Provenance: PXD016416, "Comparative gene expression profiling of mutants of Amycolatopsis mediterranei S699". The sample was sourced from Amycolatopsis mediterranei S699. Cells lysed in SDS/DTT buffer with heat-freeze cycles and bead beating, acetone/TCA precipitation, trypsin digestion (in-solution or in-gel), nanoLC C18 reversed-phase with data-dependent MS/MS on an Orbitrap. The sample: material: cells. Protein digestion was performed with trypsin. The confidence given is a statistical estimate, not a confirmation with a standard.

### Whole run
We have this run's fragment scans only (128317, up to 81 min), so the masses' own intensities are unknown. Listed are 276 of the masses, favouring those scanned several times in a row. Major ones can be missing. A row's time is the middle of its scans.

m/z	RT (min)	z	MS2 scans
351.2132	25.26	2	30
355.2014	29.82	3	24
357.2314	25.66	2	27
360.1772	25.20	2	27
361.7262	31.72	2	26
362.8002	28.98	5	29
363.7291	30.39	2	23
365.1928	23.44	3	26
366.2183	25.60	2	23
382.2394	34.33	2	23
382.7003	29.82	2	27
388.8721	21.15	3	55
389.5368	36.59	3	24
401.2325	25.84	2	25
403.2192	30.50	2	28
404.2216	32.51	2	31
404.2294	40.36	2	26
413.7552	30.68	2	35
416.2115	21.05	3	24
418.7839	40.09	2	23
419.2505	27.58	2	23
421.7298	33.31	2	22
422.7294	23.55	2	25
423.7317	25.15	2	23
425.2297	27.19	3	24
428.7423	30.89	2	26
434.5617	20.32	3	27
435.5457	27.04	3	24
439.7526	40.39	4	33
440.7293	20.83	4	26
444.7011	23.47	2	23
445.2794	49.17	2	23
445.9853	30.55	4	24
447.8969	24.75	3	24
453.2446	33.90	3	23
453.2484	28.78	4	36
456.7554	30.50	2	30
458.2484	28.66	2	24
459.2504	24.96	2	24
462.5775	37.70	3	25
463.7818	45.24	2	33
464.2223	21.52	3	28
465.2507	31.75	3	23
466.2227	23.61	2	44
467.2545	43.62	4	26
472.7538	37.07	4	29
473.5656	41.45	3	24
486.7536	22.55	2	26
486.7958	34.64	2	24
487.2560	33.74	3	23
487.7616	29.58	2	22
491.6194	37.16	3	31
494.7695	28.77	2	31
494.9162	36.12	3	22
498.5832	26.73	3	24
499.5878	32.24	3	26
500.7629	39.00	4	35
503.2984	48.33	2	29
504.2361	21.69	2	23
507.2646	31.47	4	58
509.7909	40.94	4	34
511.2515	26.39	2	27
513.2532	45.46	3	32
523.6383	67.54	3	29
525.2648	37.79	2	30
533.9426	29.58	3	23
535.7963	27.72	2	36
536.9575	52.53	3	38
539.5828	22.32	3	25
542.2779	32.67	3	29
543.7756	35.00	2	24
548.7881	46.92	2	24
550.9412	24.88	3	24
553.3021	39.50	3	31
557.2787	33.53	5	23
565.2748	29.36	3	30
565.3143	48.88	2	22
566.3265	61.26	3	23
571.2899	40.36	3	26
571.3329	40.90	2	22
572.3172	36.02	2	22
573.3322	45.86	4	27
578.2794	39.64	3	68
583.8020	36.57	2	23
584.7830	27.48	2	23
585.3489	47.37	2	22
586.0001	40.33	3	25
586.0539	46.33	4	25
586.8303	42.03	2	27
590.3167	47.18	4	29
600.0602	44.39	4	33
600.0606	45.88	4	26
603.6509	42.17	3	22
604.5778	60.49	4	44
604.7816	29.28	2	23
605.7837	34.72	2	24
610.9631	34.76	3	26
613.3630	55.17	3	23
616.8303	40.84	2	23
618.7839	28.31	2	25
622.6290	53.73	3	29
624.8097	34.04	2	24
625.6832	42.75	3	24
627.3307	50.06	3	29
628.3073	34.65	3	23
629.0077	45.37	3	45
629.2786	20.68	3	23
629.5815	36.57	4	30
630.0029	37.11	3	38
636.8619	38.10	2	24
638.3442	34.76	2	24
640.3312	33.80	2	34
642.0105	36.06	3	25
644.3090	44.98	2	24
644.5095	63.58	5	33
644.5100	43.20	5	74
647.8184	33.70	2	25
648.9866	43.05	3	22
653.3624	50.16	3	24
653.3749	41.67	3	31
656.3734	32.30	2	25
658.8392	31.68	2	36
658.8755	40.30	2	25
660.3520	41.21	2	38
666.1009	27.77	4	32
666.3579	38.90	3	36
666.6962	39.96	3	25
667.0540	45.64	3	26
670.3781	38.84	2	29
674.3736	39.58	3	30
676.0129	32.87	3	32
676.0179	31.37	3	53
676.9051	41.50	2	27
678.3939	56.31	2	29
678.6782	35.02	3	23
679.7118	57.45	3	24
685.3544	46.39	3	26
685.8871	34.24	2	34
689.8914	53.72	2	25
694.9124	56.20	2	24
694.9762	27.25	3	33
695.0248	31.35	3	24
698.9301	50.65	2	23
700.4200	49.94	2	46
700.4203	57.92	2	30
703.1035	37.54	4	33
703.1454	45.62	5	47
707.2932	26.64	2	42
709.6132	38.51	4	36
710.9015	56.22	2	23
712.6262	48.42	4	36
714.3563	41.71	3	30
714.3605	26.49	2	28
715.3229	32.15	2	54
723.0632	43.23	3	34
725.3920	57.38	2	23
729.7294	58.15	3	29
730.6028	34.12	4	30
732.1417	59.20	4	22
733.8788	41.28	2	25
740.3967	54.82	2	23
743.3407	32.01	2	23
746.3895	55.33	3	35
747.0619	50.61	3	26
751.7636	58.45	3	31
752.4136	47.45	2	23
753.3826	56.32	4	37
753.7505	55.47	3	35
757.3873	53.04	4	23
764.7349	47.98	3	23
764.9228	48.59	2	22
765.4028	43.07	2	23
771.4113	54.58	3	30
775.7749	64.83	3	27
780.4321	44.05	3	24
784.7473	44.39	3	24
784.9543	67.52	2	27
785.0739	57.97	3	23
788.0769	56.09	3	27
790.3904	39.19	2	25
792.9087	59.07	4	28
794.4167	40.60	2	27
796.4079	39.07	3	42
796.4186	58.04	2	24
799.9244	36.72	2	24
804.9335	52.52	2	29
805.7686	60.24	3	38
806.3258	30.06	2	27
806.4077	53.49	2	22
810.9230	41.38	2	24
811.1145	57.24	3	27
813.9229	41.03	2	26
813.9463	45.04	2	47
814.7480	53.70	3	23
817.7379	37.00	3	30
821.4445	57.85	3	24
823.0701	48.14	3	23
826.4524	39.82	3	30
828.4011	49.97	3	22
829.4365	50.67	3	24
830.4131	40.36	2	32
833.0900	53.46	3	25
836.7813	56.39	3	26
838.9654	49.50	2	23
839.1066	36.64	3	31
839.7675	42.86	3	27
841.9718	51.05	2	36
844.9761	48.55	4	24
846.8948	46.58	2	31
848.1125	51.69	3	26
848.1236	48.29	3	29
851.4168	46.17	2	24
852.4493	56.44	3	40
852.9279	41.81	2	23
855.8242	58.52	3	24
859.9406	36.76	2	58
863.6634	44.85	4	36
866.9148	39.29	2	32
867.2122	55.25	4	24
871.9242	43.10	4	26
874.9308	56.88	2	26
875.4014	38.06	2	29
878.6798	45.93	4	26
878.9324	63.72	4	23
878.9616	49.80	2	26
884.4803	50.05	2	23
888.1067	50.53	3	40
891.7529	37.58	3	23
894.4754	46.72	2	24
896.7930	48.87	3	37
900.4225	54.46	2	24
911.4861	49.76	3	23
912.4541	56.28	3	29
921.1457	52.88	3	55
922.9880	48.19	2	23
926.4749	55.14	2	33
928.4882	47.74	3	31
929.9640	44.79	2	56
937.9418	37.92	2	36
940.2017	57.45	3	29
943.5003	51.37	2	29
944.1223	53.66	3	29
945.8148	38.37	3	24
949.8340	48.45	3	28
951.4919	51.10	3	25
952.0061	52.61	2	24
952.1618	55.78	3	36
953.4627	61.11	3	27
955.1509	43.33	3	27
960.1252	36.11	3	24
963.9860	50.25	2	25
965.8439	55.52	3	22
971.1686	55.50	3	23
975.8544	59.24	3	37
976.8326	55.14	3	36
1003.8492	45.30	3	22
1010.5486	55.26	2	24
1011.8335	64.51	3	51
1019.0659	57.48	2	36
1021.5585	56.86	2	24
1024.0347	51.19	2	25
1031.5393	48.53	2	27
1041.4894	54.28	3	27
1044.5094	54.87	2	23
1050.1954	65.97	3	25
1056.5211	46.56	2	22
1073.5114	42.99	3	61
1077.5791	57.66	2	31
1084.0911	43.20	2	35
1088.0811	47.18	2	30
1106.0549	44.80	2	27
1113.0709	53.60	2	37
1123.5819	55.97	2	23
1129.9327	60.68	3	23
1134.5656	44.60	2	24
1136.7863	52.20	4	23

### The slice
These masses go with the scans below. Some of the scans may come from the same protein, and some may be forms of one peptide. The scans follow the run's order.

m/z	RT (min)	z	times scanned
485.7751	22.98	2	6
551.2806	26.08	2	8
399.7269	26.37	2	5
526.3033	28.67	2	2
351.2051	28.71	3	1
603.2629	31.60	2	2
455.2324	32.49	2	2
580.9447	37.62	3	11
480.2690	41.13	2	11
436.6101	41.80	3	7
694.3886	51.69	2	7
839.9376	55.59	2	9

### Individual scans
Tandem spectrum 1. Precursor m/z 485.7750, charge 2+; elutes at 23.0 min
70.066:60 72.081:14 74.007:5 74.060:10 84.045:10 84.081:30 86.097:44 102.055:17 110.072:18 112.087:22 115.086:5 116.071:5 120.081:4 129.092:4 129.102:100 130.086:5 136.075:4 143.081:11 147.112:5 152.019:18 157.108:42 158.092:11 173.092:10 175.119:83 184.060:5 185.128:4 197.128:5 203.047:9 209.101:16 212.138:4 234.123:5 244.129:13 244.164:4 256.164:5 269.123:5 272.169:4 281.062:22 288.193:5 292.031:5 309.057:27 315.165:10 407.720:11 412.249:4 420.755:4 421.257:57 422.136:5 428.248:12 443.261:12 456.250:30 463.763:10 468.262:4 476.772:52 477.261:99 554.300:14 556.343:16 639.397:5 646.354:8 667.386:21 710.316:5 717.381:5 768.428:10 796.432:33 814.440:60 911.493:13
Matches: {"RPATAGLER": "very strong, 99%"}
Identified fragments:
* 70.066 = imm. P
* 74.060 = imm. T
* 84.045 = imm. E-H2O
* 86.097 = imm. L/I
* 102.055 = imm. E
* 112.087 = imm. R-NH3
* 157.108 = y1-H2O
* 158.092 = y1-NH3
* 173.092 = int AT
* 175.119 = y1
* 244.129 = int ATA
* 315.165 = y6-NH3++
* 407.720 = y8++
* 456.250 = y4-H2O
* 476.772 = precursor-H2O++
* 477.261 = precursor-NH3++
* 554.300 = b6
* 646.354 = y6
* 667.386 = b7
* 717.381 = y7
* 796.432 = b8
* 814.440 = y8

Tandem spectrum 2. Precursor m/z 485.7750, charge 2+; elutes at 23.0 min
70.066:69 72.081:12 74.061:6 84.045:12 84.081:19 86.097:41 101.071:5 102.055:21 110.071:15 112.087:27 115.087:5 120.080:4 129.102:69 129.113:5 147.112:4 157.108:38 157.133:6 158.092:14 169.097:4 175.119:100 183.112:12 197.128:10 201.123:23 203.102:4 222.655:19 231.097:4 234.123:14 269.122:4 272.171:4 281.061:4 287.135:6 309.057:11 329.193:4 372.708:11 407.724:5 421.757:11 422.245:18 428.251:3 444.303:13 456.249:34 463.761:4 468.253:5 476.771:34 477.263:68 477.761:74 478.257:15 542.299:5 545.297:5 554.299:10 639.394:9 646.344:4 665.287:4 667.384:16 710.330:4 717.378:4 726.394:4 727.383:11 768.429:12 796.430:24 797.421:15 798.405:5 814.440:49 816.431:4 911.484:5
The same precursor as scan 1 and at about the same time. Recurring here: scan 1's b6, b7, b8, y1, y6, y7, y8 and y8++.
Matches: {"RPATAGLER": "very strong, 99%"}
Identified fragments:
* 70.066 = imm. P
* 74.061 = imm. T
* 84.045 = imm. E-H2O
* 86.097 = imm. L/I
* 102.055 = imm. E
* 112.087 = imm. R-NH3
* 129.113 = a1
* 157.108 = y1-H2O
* 158.092 = y1-NH3
* 169.097 = int PA
* 175.119 = y1
* 287.135 = y2-NH3
* 407.724 = y8++
* 456.249 = y4-H2O
* 476.771 = precursor-H2O++
* 477.263 = precursor-NH3++
* 477.761 = precursor-NH3++ isotope
* 545.297 = y5
* 554.299 = b6
* 639.394 = a7
* 646.344 = y6
* 667.384 = b7
* 717.378 = y7
* 768.429 = a8
* 796.430 = b8
* 797.421 = y8-NH3
* 814.440 = y8

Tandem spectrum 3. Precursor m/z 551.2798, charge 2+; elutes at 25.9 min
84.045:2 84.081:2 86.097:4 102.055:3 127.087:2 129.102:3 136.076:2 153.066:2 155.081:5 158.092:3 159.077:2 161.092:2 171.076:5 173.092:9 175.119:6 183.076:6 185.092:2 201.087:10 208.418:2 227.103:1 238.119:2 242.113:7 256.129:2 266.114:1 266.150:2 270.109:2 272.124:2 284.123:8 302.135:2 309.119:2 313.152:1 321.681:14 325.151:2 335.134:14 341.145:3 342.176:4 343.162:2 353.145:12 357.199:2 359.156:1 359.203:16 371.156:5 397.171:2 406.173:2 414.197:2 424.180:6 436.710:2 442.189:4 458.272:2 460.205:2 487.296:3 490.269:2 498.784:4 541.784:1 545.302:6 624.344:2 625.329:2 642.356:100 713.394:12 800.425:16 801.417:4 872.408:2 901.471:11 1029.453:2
Matches: {"EATSAPSVPSR": "very strong, 99%"}
Identified fragments:
* 84.045 = imm. E-H2O
* 102.055 = a1
* 158.092 = y1-NH3
* 159.077 = int SA
* 173.092 = a2
* 175.119 = y1
* 183.076 = b2-H2O
* 185.092 = int PS
* 201.087 = b2
* 238.119 = int SAP-H2O
* 256.129 = int SAP
* 284.123 = b3-H2O
* 302.135 = b3
* 321.681 = y6++
* 342.176 = y3-NH3
* 343.162 = int SAPS
* 357.199 = y7++
* 359.203 = y3
* 371.156 = b4-H2O
* 442.189 = b5-H2O
* 458.272 = y4
* 460.205 = b5
* 545.302 = y5
* 624.344 = y6-H2O
* 625.329 = y6-NH3
* 642.356 = y6
* 713.394 = y7
* 800.425 = y8
* 901.471 = y9

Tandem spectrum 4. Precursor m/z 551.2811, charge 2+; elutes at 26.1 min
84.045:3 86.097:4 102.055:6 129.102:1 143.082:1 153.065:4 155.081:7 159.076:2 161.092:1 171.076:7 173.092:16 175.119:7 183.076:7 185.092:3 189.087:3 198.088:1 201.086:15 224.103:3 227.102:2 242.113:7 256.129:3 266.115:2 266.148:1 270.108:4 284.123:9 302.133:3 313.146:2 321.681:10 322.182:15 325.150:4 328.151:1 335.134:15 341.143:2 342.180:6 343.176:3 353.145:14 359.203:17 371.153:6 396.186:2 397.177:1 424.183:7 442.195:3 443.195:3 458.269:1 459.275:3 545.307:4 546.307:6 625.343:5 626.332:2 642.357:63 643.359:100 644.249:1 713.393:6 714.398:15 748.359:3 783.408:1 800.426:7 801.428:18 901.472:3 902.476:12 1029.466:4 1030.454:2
Same precursor as scan 3 and at about the same time. Recurring here: scan 3's y3, y4, y5, y6, y6++, y7, y8 and y9.
Matches: {"EATSAPSVPSR": "very strong, 99%"}
Identified fragments:
* 84.045 = imm. E-H2O
* 102.055 = a1
* 173.092 = a2
* 175.119 = y1
* 183.076 = b2-H2O
* 201.086 = b2
* 256.129 = int SAP
* 284.123 = b3-H2O
* 302.133 = b3
* 321.681 = y6++
* 342.180 = y3-NH3
* 359.203 = y3
* 371.153 = b4-H2O
* 442.195 = b5-H2O
* 458.269 = y4
* 545.307 = y5
* 642.357 = y6
* 713.393 = y7
* 800.426 = y8
* 901.472 = y9

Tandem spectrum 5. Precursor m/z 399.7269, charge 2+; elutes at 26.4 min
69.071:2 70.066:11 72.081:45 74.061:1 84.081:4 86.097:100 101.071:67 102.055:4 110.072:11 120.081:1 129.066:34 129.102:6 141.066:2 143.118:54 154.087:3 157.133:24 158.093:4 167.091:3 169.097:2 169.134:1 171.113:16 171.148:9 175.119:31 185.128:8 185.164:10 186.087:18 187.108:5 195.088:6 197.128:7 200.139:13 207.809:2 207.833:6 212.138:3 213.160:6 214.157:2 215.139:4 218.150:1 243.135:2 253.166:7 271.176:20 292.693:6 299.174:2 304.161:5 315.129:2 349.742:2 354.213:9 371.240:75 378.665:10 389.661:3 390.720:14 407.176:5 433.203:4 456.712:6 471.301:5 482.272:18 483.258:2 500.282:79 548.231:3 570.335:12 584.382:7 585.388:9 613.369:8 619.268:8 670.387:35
Matches: {"GAGIEPVR": "very strong, 99%"}
Identified fragments:
* 70.066 = imm. P
* 72.081 = imm. V
* 86.097 = imm. L/I
* 101.071 = a2
* 102.055 = imm. E
* 129.066 = b2
* 143.118 = int GI-CO
* 158.093 = a3
* 169.134 = int PV-CO
* 171.113 = int GI
* 175.119 = y1
* 186.087 = b3
* 197.128 = int PV
* 215.139 = int IE-CO
* 243.135 = int IE
* 271.176 = a4
* 299.174 = b4
* 354.213 = y3-NH3
* 371.240 = y3
* 390.720 = precursor-H2O++
* 482.272 = y4-H2O
* 483.258 = y4-NH3
* 500.282 = y4
* 613.369 = y5
* 670.387 = y6

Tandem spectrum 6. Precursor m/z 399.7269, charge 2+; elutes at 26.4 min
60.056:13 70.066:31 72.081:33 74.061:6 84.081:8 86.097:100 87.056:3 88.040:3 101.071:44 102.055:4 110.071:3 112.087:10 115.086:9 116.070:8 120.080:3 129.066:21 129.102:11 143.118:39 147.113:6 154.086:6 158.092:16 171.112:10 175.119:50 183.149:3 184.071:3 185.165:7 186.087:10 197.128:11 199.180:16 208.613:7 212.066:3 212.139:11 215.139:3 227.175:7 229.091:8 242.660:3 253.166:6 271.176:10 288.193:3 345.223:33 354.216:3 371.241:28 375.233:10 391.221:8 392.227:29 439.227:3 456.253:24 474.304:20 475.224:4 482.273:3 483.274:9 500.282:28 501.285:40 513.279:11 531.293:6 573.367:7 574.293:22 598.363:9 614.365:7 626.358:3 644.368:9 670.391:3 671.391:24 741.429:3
Same precursor as scan 5 and at about the same time. Recurring here: that scan's b2, b3, y1, y3, y4 and y6.
Matches: {"GAGIEPVR": "very strong, 99%"}
Identified fragments:
* 70.066 = imm. P
* 72.081 = imm. V
* 86.097 = imm. L/I
* 101.071 = a2
* 102.055 = imm. E
* 112.087 = imm. R-NH3
* 129.066 = b2
* 143.118 = int GI-CO
* 158.092 = a3
* 171.112 = int GI
* 175.119 = y1
* 186.087 = b3
* 197.128 = int PV
* 354.216 = y3-NH3
* 371.241 = y3
* 482.273 = y4-H2O
* 500.282 = y4
* 670.391 = y6
* 741.429 = y7

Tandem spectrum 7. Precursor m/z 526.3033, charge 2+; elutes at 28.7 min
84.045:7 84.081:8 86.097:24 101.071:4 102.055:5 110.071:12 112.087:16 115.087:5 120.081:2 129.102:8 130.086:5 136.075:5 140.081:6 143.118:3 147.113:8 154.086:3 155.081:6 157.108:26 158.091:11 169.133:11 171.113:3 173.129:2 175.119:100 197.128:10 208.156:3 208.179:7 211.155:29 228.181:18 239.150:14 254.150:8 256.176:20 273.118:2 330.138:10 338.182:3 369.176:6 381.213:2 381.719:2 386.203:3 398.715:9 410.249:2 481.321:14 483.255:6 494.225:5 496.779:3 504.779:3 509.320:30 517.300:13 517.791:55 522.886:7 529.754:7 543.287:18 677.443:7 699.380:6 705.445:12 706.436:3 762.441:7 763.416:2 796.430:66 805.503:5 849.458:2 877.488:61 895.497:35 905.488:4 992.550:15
Matches: {"RVPGVPVGDR": "very strong, 99%"}
Identified fragments:
* 112.087 = imm. R-NH3
* 155.081 = int PG
* 157.108 = y1-H2O
* 158.091 = y1-NH3
* 169.133 = int VP-CO
* 175.119 = y1
* 197.128 = int VP
* 228.181 = a2
* 239.150 = b2-NH3
* 254.150 = int VPG
* 256.176 = b2
* 273.118 = y2-NH3
* 330.138 = y3-NH3
* 369.176 = int PVGD
* 398.715 = y8++
* 410.249 = b4
* 481.321 = a5
* 509.320 = b5
* 517.300 = precursor-H2O++
* 517.791 = precursor-NH3++
* 543.287 = y5
* 677.443 = a7
* 699.380 = y7
* 705.445 = b7
* 796.430 = y8
* 877.488 = b9
* 895.497 = y9

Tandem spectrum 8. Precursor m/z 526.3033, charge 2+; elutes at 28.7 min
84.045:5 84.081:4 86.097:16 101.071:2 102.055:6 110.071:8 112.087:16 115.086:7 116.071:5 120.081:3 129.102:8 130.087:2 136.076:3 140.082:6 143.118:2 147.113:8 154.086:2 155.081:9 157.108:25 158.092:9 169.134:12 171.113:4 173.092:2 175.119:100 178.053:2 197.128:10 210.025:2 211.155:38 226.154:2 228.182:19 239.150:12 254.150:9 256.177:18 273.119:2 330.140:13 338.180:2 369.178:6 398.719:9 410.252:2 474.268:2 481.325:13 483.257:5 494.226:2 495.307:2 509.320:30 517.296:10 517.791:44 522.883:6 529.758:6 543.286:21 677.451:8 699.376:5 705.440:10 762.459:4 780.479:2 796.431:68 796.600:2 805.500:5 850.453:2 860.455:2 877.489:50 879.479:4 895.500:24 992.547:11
The same precursor as scan 7 and at about the same time. Shared peaks include scan 7's b7, b9, y1, y5, y7, y8, y8++ and y9.
Matches: {"RVPGVPVGDR": "very strong, 99%"}
Identified fragments:
* 112.087 = imm. R-NH3
* 155.081 = int PG
* 157.108 = y1-H2O
* 158.092 = y1-NH3
* 169.134 = int VP-CO
* 175.119 = y1
* 197.128 = int VP
* 228.182 = a2
* 239.150 = b2-NH3
* 254.150 = int VPG
* 256.177 = b2
* 273.119 = y2-NH3
* 330.140 = y3-NH3
* 369.178 = int PVGD
* 398.719 = y8++
* 410.252 = b4
* 481.325 = a5
* 509.320 = b5
* 517.296 = precursor-H2O++
* 517.791 = precursor-NH3++
* 543.286 = y5
* 699.376 = y7
* 705.440 = b7
* 762.459 = b8
* 796.431 = y8
* 860.455 = b9-NH3
* 877.489 = b9
* 895.500 = y9

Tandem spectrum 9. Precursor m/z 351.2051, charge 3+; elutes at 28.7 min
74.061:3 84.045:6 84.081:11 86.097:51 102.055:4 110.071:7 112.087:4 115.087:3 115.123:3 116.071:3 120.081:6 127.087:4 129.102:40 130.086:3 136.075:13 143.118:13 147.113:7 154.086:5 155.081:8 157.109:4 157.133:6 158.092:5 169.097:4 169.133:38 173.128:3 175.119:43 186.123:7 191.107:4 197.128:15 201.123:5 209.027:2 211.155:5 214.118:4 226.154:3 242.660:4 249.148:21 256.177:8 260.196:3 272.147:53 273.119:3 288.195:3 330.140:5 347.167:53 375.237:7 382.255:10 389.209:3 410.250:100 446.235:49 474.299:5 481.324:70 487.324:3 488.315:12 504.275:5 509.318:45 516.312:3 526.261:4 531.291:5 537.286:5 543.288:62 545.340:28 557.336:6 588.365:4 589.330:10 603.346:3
The same neutral mass as scan 7, in a different charge state and at about the same time. Recurring here: that scan's b2, b4, b5, y1 and y5.
Matches: {"RVPGVPVGDR": "very strong, 99%"}
Identified fragments:
* 112.087 = imm. R-NH3
* 120.081 = b2-NH3++
* 127.087 = int PG-CO
* 155.081 = int PG
* 157.109 = y1-H2O
* 158.092 = y1-NH3
* 169.133 = int VP-CO
* 175.119 = y1
* 197.128 = int VP
* 256.177 = b2
* 272.147 = y5++
* 273.119 = y2-NH3
* 330.140 = y3-NH3
* 347.167 = y3
* 382.255 = a4
* 410.250 = b4
* 446.235 = y4
* 481.324 = a5
* 509.318 = b5
* 526.261 = y5-NH3
* 543.288 = y5
* 588.365 = b6-H2O

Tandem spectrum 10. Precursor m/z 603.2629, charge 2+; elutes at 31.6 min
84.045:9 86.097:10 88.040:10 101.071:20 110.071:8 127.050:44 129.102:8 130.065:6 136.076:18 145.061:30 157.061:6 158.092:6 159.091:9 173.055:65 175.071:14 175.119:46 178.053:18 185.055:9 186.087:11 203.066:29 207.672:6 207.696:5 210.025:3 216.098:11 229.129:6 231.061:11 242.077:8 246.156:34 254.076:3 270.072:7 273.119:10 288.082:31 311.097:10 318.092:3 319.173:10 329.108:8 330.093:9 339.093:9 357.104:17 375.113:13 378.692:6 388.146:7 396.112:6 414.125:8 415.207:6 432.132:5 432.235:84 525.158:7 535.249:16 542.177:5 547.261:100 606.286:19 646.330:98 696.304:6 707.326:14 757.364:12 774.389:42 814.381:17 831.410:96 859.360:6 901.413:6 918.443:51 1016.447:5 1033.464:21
Matches: {"GDDSGQVDWAR": "very strong, 99%"}
Identified fragments:
* 84.045 = imm. Q-NH3
* 88.040 = imm. D
* 101.071 = imm. Q
* 145.061 = a2
* 158.092 = y1-NH3
* 159.091 = imm. W
* 173.055 = b2
* 175.071 = int DS-CO
* 175.119 = y1
* 185.055 = int DS-H2O
* 186.087 = int GQ
* 203.066 = int DS
* 229.129 = y2-NH3
* 231.061 = int DD
* 246.156 = y2
* 270.072 = b3-H2O
* 273.119 = int SGQ
* 288.082 = b3
* 318.092 = int DDS
* 357.104 = b4-H2O
* 375.113 = b4
* 378.692 = y6-H2O++
* 388.146 = int DSGQ
* 414.125 = b5-H2O
* 415.207 = y3-NH3
* 432.132 = b5
* 432.235 = y3
* 547.261 = y4
* 646.330 = y5
* 757.364 = y6-NH3
* 774.389 = y6
* 814.381 = y7-NH3
* 831.410 = y7
* 901.413 = y8-NH3
* 918.443 = y8
* 1016.447 = y9-NH3
* 1033.464 = y9

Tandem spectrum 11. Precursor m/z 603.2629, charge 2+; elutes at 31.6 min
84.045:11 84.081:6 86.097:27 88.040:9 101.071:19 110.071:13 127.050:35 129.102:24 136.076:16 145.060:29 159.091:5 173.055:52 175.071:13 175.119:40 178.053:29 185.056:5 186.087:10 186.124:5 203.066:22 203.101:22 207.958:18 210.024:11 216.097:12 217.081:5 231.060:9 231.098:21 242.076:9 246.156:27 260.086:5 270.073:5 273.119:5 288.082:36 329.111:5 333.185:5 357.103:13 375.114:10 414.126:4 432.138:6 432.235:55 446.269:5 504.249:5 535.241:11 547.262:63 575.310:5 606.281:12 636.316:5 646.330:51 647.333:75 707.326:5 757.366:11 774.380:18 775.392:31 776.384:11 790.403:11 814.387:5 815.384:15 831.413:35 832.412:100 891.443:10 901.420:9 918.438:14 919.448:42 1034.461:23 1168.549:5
The same precursor as scan 10 and at about the same time. Recurring here: scan 10's b5, y1, y2, y3, y4, y5, y7 and y8.
Matches: {"GDDSGQVDWAR": "very strong, 99%"}
Identified fragments:
* 84.045 = imm. Q-NH3
* 88.040 = imm. D
* 101.071 = imm. Q
* 145.060 = a2
* 159.091 = imm. W
* 173.055 = b2
* 175.071 = int DS-CO
* 175.119 = y1
* 185.056 = int DS-H2O
* 186.087 = int GQ
* 203.066 = int DS
* 231.060 = int DD
* 246.156 = y2
* 260.086 = a3
* 270.073 = b3-H2O
* 273.119 = int SGQ
* 288.082 = b3
* 357.103 = b4-H2O
* 375.114 = b4
* 414.126 = b5-H2O
* 432.138 = b5
* 432.235 = y3
* 547.262 = y4
* 646.330 = y5
* 757.366 = y6-NH3
* 814.387 = y7-NH3
* 831.413 = y7
* 901.420 = y8-NH3
* 918.438 = y8

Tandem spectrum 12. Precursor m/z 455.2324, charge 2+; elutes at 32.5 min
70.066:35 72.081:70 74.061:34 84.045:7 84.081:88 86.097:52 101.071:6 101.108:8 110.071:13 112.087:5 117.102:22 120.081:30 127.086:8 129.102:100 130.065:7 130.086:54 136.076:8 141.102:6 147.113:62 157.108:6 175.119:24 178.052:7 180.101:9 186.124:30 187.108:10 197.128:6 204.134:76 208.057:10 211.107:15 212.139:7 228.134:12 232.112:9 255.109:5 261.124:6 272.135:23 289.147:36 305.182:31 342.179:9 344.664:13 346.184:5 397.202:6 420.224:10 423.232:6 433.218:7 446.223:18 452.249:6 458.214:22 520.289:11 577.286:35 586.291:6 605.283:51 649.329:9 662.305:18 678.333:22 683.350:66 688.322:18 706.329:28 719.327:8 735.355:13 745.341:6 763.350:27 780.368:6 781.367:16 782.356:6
Matches: {"RDWFTGK": "very strong, 99%"}
Identified fragments:
* 74.061 = imm. T
* 84.081 = imm. K-NH3
* 101.108 = imm. K
* 112.087 = imm. R-NH3
* 120.081 = imm. F
* 129.102 = y1-H2O
* 130.086 = y1-NH3
* 147.113 = y1
* 186.124 = y2-H2O
* 187.108 = y2-NH3
* 204.134 = y2
* 255.109 = b2-NH3
* 272.135 = b2
* 305.182 = y3
* 344.664 = b5-H2O++
* 446.223 = precursor-H2O++
* 452.249 = y4
* 458.214 = b3
* 577.286 = a4
* 605.283 = b4
* 678.333 = a5
* 688.322 = b5-H2O
* 706.329 = b5
* 735.355 = a6
* 745.341 = b6-H2O
* 763.350 = b6

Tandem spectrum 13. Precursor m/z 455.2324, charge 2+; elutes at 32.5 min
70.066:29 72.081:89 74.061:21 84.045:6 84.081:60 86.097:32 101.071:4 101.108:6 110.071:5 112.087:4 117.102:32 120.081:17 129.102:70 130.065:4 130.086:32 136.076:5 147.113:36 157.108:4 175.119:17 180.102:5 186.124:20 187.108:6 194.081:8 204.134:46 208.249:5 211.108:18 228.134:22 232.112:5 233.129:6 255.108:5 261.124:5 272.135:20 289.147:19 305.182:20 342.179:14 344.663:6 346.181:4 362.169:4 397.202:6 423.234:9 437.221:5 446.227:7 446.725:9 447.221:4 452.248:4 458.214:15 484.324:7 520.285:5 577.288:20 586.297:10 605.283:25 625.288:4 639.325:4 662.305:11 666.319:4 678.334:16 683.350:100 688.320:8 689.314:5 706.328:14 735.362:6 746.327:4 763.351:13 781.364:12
Same precursor as scan 12 and at about the same time. Shared peaks include scan 12's b3, b4, b5, b6, y1, y2, y3 and y4.
Matches: {"RDWFTGK": "very strong, 99%"}
Identified fragments:
* 74.061 = imm. T
* 84.081 = imm. K-NH3
* 101.108 = imm. K
* 112.087 = imm. R-NH3
* 120.081 = imm. F
* 129.102 = y1-H2O
* 130.086 = y1-NH3
* 147.113 = y1
* 186.124 = y2-H2O
* 187.108 = y2-NH3
* 204.134 = y2
* 255.108 = b2-NH3
* 272.135 = b2
* 305.182 = y3
* 344.663 = b5-H2O++
* 446.227 = precursor-H2O++
* 452.248 = y4
* 458.214 = b3
* 577.288 = a4
* 605.283 = b4
* 678.334 = a5
* 688.320 = b5-H2O
* 706.328 = b5
* 735.362 = a6
* 746.327 = b6-NH3
* 763.351 = b6

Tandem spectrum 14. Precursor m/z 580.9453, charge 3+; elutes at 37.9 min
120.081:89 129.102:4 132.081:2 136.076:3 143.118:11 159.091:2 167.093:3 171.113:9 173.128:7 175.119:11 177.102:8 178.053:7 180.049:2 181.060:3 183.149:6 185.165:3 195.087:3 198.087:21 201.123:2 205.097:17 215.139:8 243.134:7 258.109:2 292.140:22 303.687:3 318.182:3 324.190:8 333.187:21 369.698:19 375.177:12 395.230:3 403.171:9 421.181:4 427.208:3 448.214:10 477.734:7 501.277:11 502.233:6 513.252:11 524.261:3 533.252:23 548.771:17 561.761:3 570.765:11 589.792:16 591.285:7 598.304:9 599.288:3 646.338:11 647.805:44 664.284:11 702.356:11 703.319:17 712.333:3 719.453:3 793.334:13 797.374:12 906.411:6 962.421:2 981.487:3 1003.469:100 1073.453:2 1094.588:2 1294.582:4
Matches: {"FGIEPGHPLETDDTGR": "very strong, 99%"}
Identified fragments:
* 120.081 = imm. F
* 143.118 = int GI-CO
* 167.093 = int GH-CO
* 171.113 = int GI
* 175.119 = y1
* 177.102 = a2
* 195.087 = int GH
* 205.097 = b2
* 215.139 = int IE-CO
* 243.134 = int IE
* 292.140 = int PGH
* 318.182 = b3
* 333.187 = y3
* 421.181 = int EPGH
* 448.214 = y4
* 502.233 = y9++
* 561.761 = y10-H2O++
* 570.765 = y10++
* 589.792 = b11++
* 599.288 = y11++
* 647.805 = y12++
* 664.284 = y6
* 703.319 = y13-H2O++
* 712.333 = y13++
* 793.334 = y7
* 797.374 = y15++
* 906.411 = y8
* 1003.469 = y9
* 1294.582 = y12

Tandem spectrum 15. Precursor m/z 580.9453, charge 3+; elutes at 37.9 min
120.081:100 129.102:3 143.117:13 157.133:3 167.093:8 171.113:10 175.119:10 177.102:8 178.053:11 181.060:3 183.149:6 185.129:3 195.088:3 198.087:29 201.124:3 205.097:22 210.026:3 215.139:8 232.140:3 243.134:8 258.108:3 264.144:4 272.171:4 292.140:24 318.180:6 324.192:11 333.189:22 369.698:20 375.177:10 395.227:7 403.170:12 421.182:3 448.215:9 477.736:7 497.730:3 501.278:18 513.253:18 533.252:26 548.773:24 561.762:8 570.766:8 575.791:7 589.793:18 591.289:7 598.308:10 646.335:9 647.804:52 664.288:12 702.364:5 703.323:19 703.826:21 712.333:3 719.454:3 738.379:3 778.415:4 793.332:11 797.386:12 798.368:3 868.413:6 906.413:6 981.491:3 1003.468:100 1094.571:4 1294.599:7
Same precursor as scan 14 and at about the same time. Shared peaks include scan 14's y7, y8, y9, y10++, y12, y12++, y13++ and y15++.
Matches: {"FGIEPGHPLETDDTGR": "very strong, 99%"}
Identified fragments:
* 120.081 = imm. F
* 143.117 = int GI-CO
* 167.093 = int GH-CO
* 171.113 = int GI
* 175.119 = y1
* 177.102 = a2
* 195.088 = int GH
* 205.097 = b2
* 215.139 = int IE-CO
* 232.140 = y2
* 243.134 = int IE
* 292.140 = int PGH
* 318.180 = b3
* 333.189 = y3
* 421.182 = int EPGH
* 448.215 = y4
* 561.762 = y10-H2O++
* 570.766 = y10++
* 589.793 = b11++
* 647.804 = y12++
* 664.288 = y6
* 703.323 = y13-H2O++
* 703.826 = y13-H2O++ isotope
* 712.333 = y13++
* 793.332 = y7
* 797.386 = y15++
* 906.413 = y8
* 1003.468 = y9
* 1294.599 = y12

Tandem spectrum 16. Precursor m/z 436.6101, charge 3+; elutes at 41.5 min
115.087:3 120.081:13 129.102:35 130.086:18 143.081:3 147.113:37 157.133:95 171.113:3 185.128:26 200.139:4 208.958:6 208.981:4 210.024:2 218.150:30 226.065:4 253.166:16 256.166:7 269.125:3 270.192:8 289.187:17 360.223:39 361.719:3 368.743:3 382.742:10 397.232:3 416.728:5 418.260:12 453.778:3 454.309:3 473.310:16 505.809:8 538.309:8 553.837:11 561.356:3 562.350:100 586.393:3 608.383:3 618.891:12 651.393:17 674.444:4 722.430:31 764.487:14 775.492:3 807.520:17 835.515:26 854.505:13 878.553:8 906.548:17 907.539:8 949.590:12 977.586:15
Matches: {"ALLRPGNLLAAAK": "very strong, 99%"}
Identified fragments:
* 115.087 = int AA-CO
* 129.102 = y1-H2O
* 130.086 = y1-NH3
* 143.081 = int AA
* 147.113 = y1
* 157.133 = a2
* 185.128 = b2
* 200.139 = y2-H2O
* 218.150 = y2
* 256.166 = int LAA
* 269.125 = int PGN
* 270.192 = int LR
* 289.187 = y3
* 360.223 = y4
* 361.719 = b7++
* 418.260 = b8++
* 454.309 = b4
* 473.310 = y5
* 505.809 = y10++
* 553.837 = y11-NH3++
* 562.350 = y11++
* 586.393 = y6
* 608.383 = b6
* 618.891 = y12++
* 722.430 = b7
* 807.520 = a8
* 835.515 = b8
* 854.505 = y9

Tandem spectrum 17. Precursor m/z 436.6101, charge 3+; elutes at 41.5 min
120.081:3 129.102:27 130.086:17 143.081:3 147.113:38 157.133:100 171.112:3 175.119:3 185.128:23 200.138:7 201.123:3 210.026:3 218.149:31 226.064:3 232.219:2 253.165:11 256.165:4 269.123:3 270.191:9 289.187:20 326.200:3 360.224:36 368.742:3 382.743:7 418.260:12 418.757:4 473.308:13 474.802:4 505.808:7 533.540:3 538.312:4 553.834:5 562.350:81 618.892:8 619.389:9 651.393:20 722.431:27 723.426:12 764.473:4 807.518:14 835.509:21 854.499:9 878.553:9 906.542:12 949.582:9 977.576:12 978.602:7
The same precursor as scan 16 and at about the same time. Shared peaks include that scan's y1, y2, y3, y4, y5, y10++, y11++ and y12++.
Matches: {"ALLRPGNLLAAAK": "very strong, 99%"}
Identified fragments:
* 129.102 = y1-H2O
* 130.086 = y1-NH3
* 143.081 = int AA
* 147.113 = y1
* 157.133 = a2
* 185.128 = b2
* 200.138 = y2-H2O
* 201.123 = y2-NH3
* 218.149 = y2
* 256.165 = int LAA
* 269.123 = int PGN
* 270.191 = int LR
* 289.187 = y3
* 360.224 = y4
* 418.260 = b8++
* 473.308 = y5
* 474.802 = b9++
* 505.808 = y10++
* 553.834 = y11-NH3++
* 562.350 = y11++
* 618.892 = y12++
* 619.389 = y12++ isotope
* 722.431 = b7
* 807.518 = a8
* 835.509 = b8

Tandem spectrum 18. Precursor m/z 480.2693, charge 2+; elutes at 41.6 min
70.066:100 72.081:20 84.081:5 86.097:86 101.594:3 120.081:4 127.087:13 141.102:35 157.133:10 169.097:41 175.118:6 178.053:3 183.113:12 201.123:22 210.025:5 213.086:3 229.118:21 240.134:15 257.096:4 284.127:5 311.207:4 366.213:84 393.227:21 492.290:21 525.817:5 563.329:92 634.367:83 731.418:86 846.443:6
Matches: {"IDPAAVFAR": "very strong, 99%"}
Identified fragments:
* 70.066 = imm. P
* 72.081 = imm. V
* 86.097 = imm. L/I
* 120.081 = imm. F
* 141.102 = int PA-CO
* 169.097 = int PA
* 175.118 = y1
* 201.123 = a2
* 213.086 = int DP
* 229.118 = b2
* 240.134 = int PAA
* 366.213 = y7++
* 393.227 = y3
* 492.290 = y4
* 563.329 = y5
* 634.367 = y6
* 731.418 = y7
* 846.443 = y8

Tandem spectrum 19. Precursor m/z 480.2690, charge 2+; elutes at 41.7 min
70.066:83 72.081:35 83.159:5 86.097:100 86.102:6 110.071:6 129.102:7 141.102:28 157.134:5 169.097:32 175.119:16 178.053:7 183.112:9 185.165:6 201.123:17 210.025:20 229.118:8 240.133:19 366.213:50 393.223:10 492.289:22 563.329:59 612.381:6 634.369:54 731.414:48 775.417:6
Same precursor as scan 18 and at about the same time. The peaks in common include scan 18's b2, y1, y3, y4, y5, y6, y7 and y7++.
Matches: {"IDPAAVFAR": "very strong, 99%"}
Identified fragments:
* 70.066 = imm. P
* 72.081 = imm. V
* 86.097 = imm. L/I
* 141.102 = int PA-CO
* 169.097 = int PA
* 175.119 = y1
* 201.123 = a2
* 229.118 = b2
* 240.133 = int PAA
* 366.213 = y7++
* 393.223 = y3
* 492.289 = y4
* 563.329 = y5
* 634.369 = y6
* 731.414 = y7

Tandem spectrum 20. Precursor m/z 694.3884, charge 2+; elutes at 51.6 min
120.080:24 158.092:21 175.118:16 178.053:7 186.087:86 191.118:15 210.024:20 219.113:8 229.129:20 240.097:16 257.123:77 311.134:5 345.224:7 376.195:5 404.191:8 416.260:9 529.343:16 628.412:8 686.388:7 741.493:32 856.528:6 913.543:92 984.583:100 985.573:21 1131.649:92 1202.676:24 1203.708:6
Matches: {"NAAFAGDLVLAGLR": "very strong, 99%"}
Identified fragments:
* 120.080 = imm. F
* 158.092 = a2
* 175.118 = y1
* 186.087 = b2
* 191.118 = int AF-CO
* 219.113 = int AF
* 229.129 = a3
* 240.097 = b3-NH3
* 257.123 = b3
* 345.224 = y3
* 376.195 = a4
* 404.191 = b4
* 416.260 = y4
* 529.343 = y5
* 628.412 = y6
* 741.493 = y7
* 856.528 = y8
* 913.543 = y9
* 984.583 = y10
* 1131.649 = y11
* 1202.676 = y12

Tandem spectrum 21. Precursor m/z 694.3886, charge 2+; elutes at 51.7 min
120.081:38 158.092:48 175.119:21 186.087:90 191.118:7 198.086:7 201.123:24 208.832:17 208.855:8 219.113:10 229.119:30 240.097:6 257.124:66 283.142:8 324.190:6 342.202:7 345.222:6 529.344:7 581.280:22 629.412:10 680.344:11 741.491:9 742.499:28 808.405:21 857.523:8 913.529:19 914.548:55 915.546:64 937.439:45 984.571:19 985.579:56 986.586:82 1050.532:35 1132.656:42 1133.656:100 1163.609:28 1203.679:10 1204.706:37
Same precursor as scan 20 and at about the same time. Shared peaks include scan 20's b2, b3, y1, y3, y5, y7, y9 and y10.
Matches: {"NAAFAGDLVLAGLR": "very strong, 99%"}
Identified fragments:
* 120.081 = imm. F
* 158.092 = a2
* 175.119 = y1
* 186.087 = b2
* 240.097 = b3-NH3
* 257.124 = b3
* 345.222 = y3
* 529.344 = y5
* 741.491 = y7
* 913.529 = y9
* 984.571 = y10

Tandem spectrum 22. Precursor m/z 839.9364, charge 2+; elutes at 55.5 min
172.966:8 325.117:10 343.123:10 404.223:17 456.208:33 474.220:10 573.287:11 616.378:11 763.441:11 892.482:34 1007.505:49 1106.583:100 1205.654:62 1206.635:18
Matches: {"DGSTLVVDEFLVATGR": "strong, 90%"}
Identified fragments:
* 343.123 = b4-H2O
* 404.223 = y4
* 456.208 = b5-H2O
* 474.220 = b5
* 573.287 = b6
* 616.378 = y6
* 763.441 = y7
* 892.482 = y8
* 1007.505 = y9
* 1106.583 = y10
* 1205.654 = y11

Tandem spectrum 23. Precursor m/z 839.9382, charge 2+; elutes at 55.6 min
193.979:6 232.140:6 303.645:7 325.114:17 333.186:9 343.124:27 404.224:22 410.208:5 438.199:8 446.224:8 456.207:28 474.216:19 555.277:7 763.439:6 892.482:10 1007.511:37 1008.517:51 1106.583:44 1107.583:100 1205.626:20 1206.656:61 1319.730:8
Same precursor as scan 22 and at about the same time. The peaks in common include that scan's b5, y4, y7, y8, y9 and y10.
Matches: {"DGSTLVVDEFLVATGR": "very strong, 99%"}
Identified fragments:
* 232.140 = y2
* 333.186 = y3
* 343.124 = b4-H2O
* 404.224 = y4
* 446.224 = a5
* 456.207 = b5-H2O
* 474.216 = b5
* 555.277 = b6-H2O
* 763.439 = y7
* 892.482 = y8
* 1007.511 = y9
* 1106.583 = y10

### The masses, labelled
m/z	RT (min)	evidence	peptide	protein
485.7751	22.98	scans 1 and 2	RPATAGLER	Dihydrolipoamide dehydrogenase (A0A9R0U7K6)
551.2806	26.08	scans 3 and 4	EATSAPSVPSR	Dihydrolipoamide dehydrogenase (A0A9R0U7K6)
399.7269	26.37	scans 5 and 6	GAGIEPVR	Dihydrolipoamide dehydrogenase (A0A9R0U7K6)
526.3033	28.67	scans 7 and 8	RVPGVPVGDR	Dihydrolipoamide dehydrogenase (A0A9R0U7K6)
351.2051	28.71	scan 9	RVPGVPVGDR	Dihydrolipoamide dehydrogenase (A0A9R0U7K6)
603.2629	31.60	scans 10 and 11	GDDSGQVDWAR	Dihydrolipoamide dehydrogenase (A0A9R0U7K6)
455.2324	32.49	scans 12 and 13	RDWFTGK	Dihydrolipoamide dehydrogenase (A0A9R0U7K6)
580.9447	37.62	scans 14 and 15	FGIEPGHPLETDDTGR	Dihydrolipoamide dehydrogenase (A0A9R0U7K6)
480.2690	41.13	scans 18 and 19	IDPAAVFAR	Dihydrolipoamide dehydrogenase (A0A9R0U7K6)
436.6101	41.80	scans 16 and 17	ALLRPGNLLAAAK	Dihydrolipoamide dehydrogenase (A0A9R0U7K6)
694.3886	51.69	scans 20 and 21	NAAFAGDLVLAGLR	Dihydrolipoamide dehydrogenase (A0A9R0U7K6)
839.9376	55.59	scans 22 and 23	DGSTLVVDEFLVATGR	Dihydrolipoamide dehydrogenase (A0A9R0U7K6)

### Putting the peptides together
- Scans 1, 2, 3, 4, 5, 6, 7, 8, 9, 10, 11, 12, 13, 14, 15, 16, 17, 18, 19, 20, 21, 22 and 23: 11 peptides of Dihydrolipoamide dehydrogenase (RAM_10650, A0A9R0U7K6). These scans cover residues 45-102, 153-163, 200-213 and 241-281 of its 454 residues.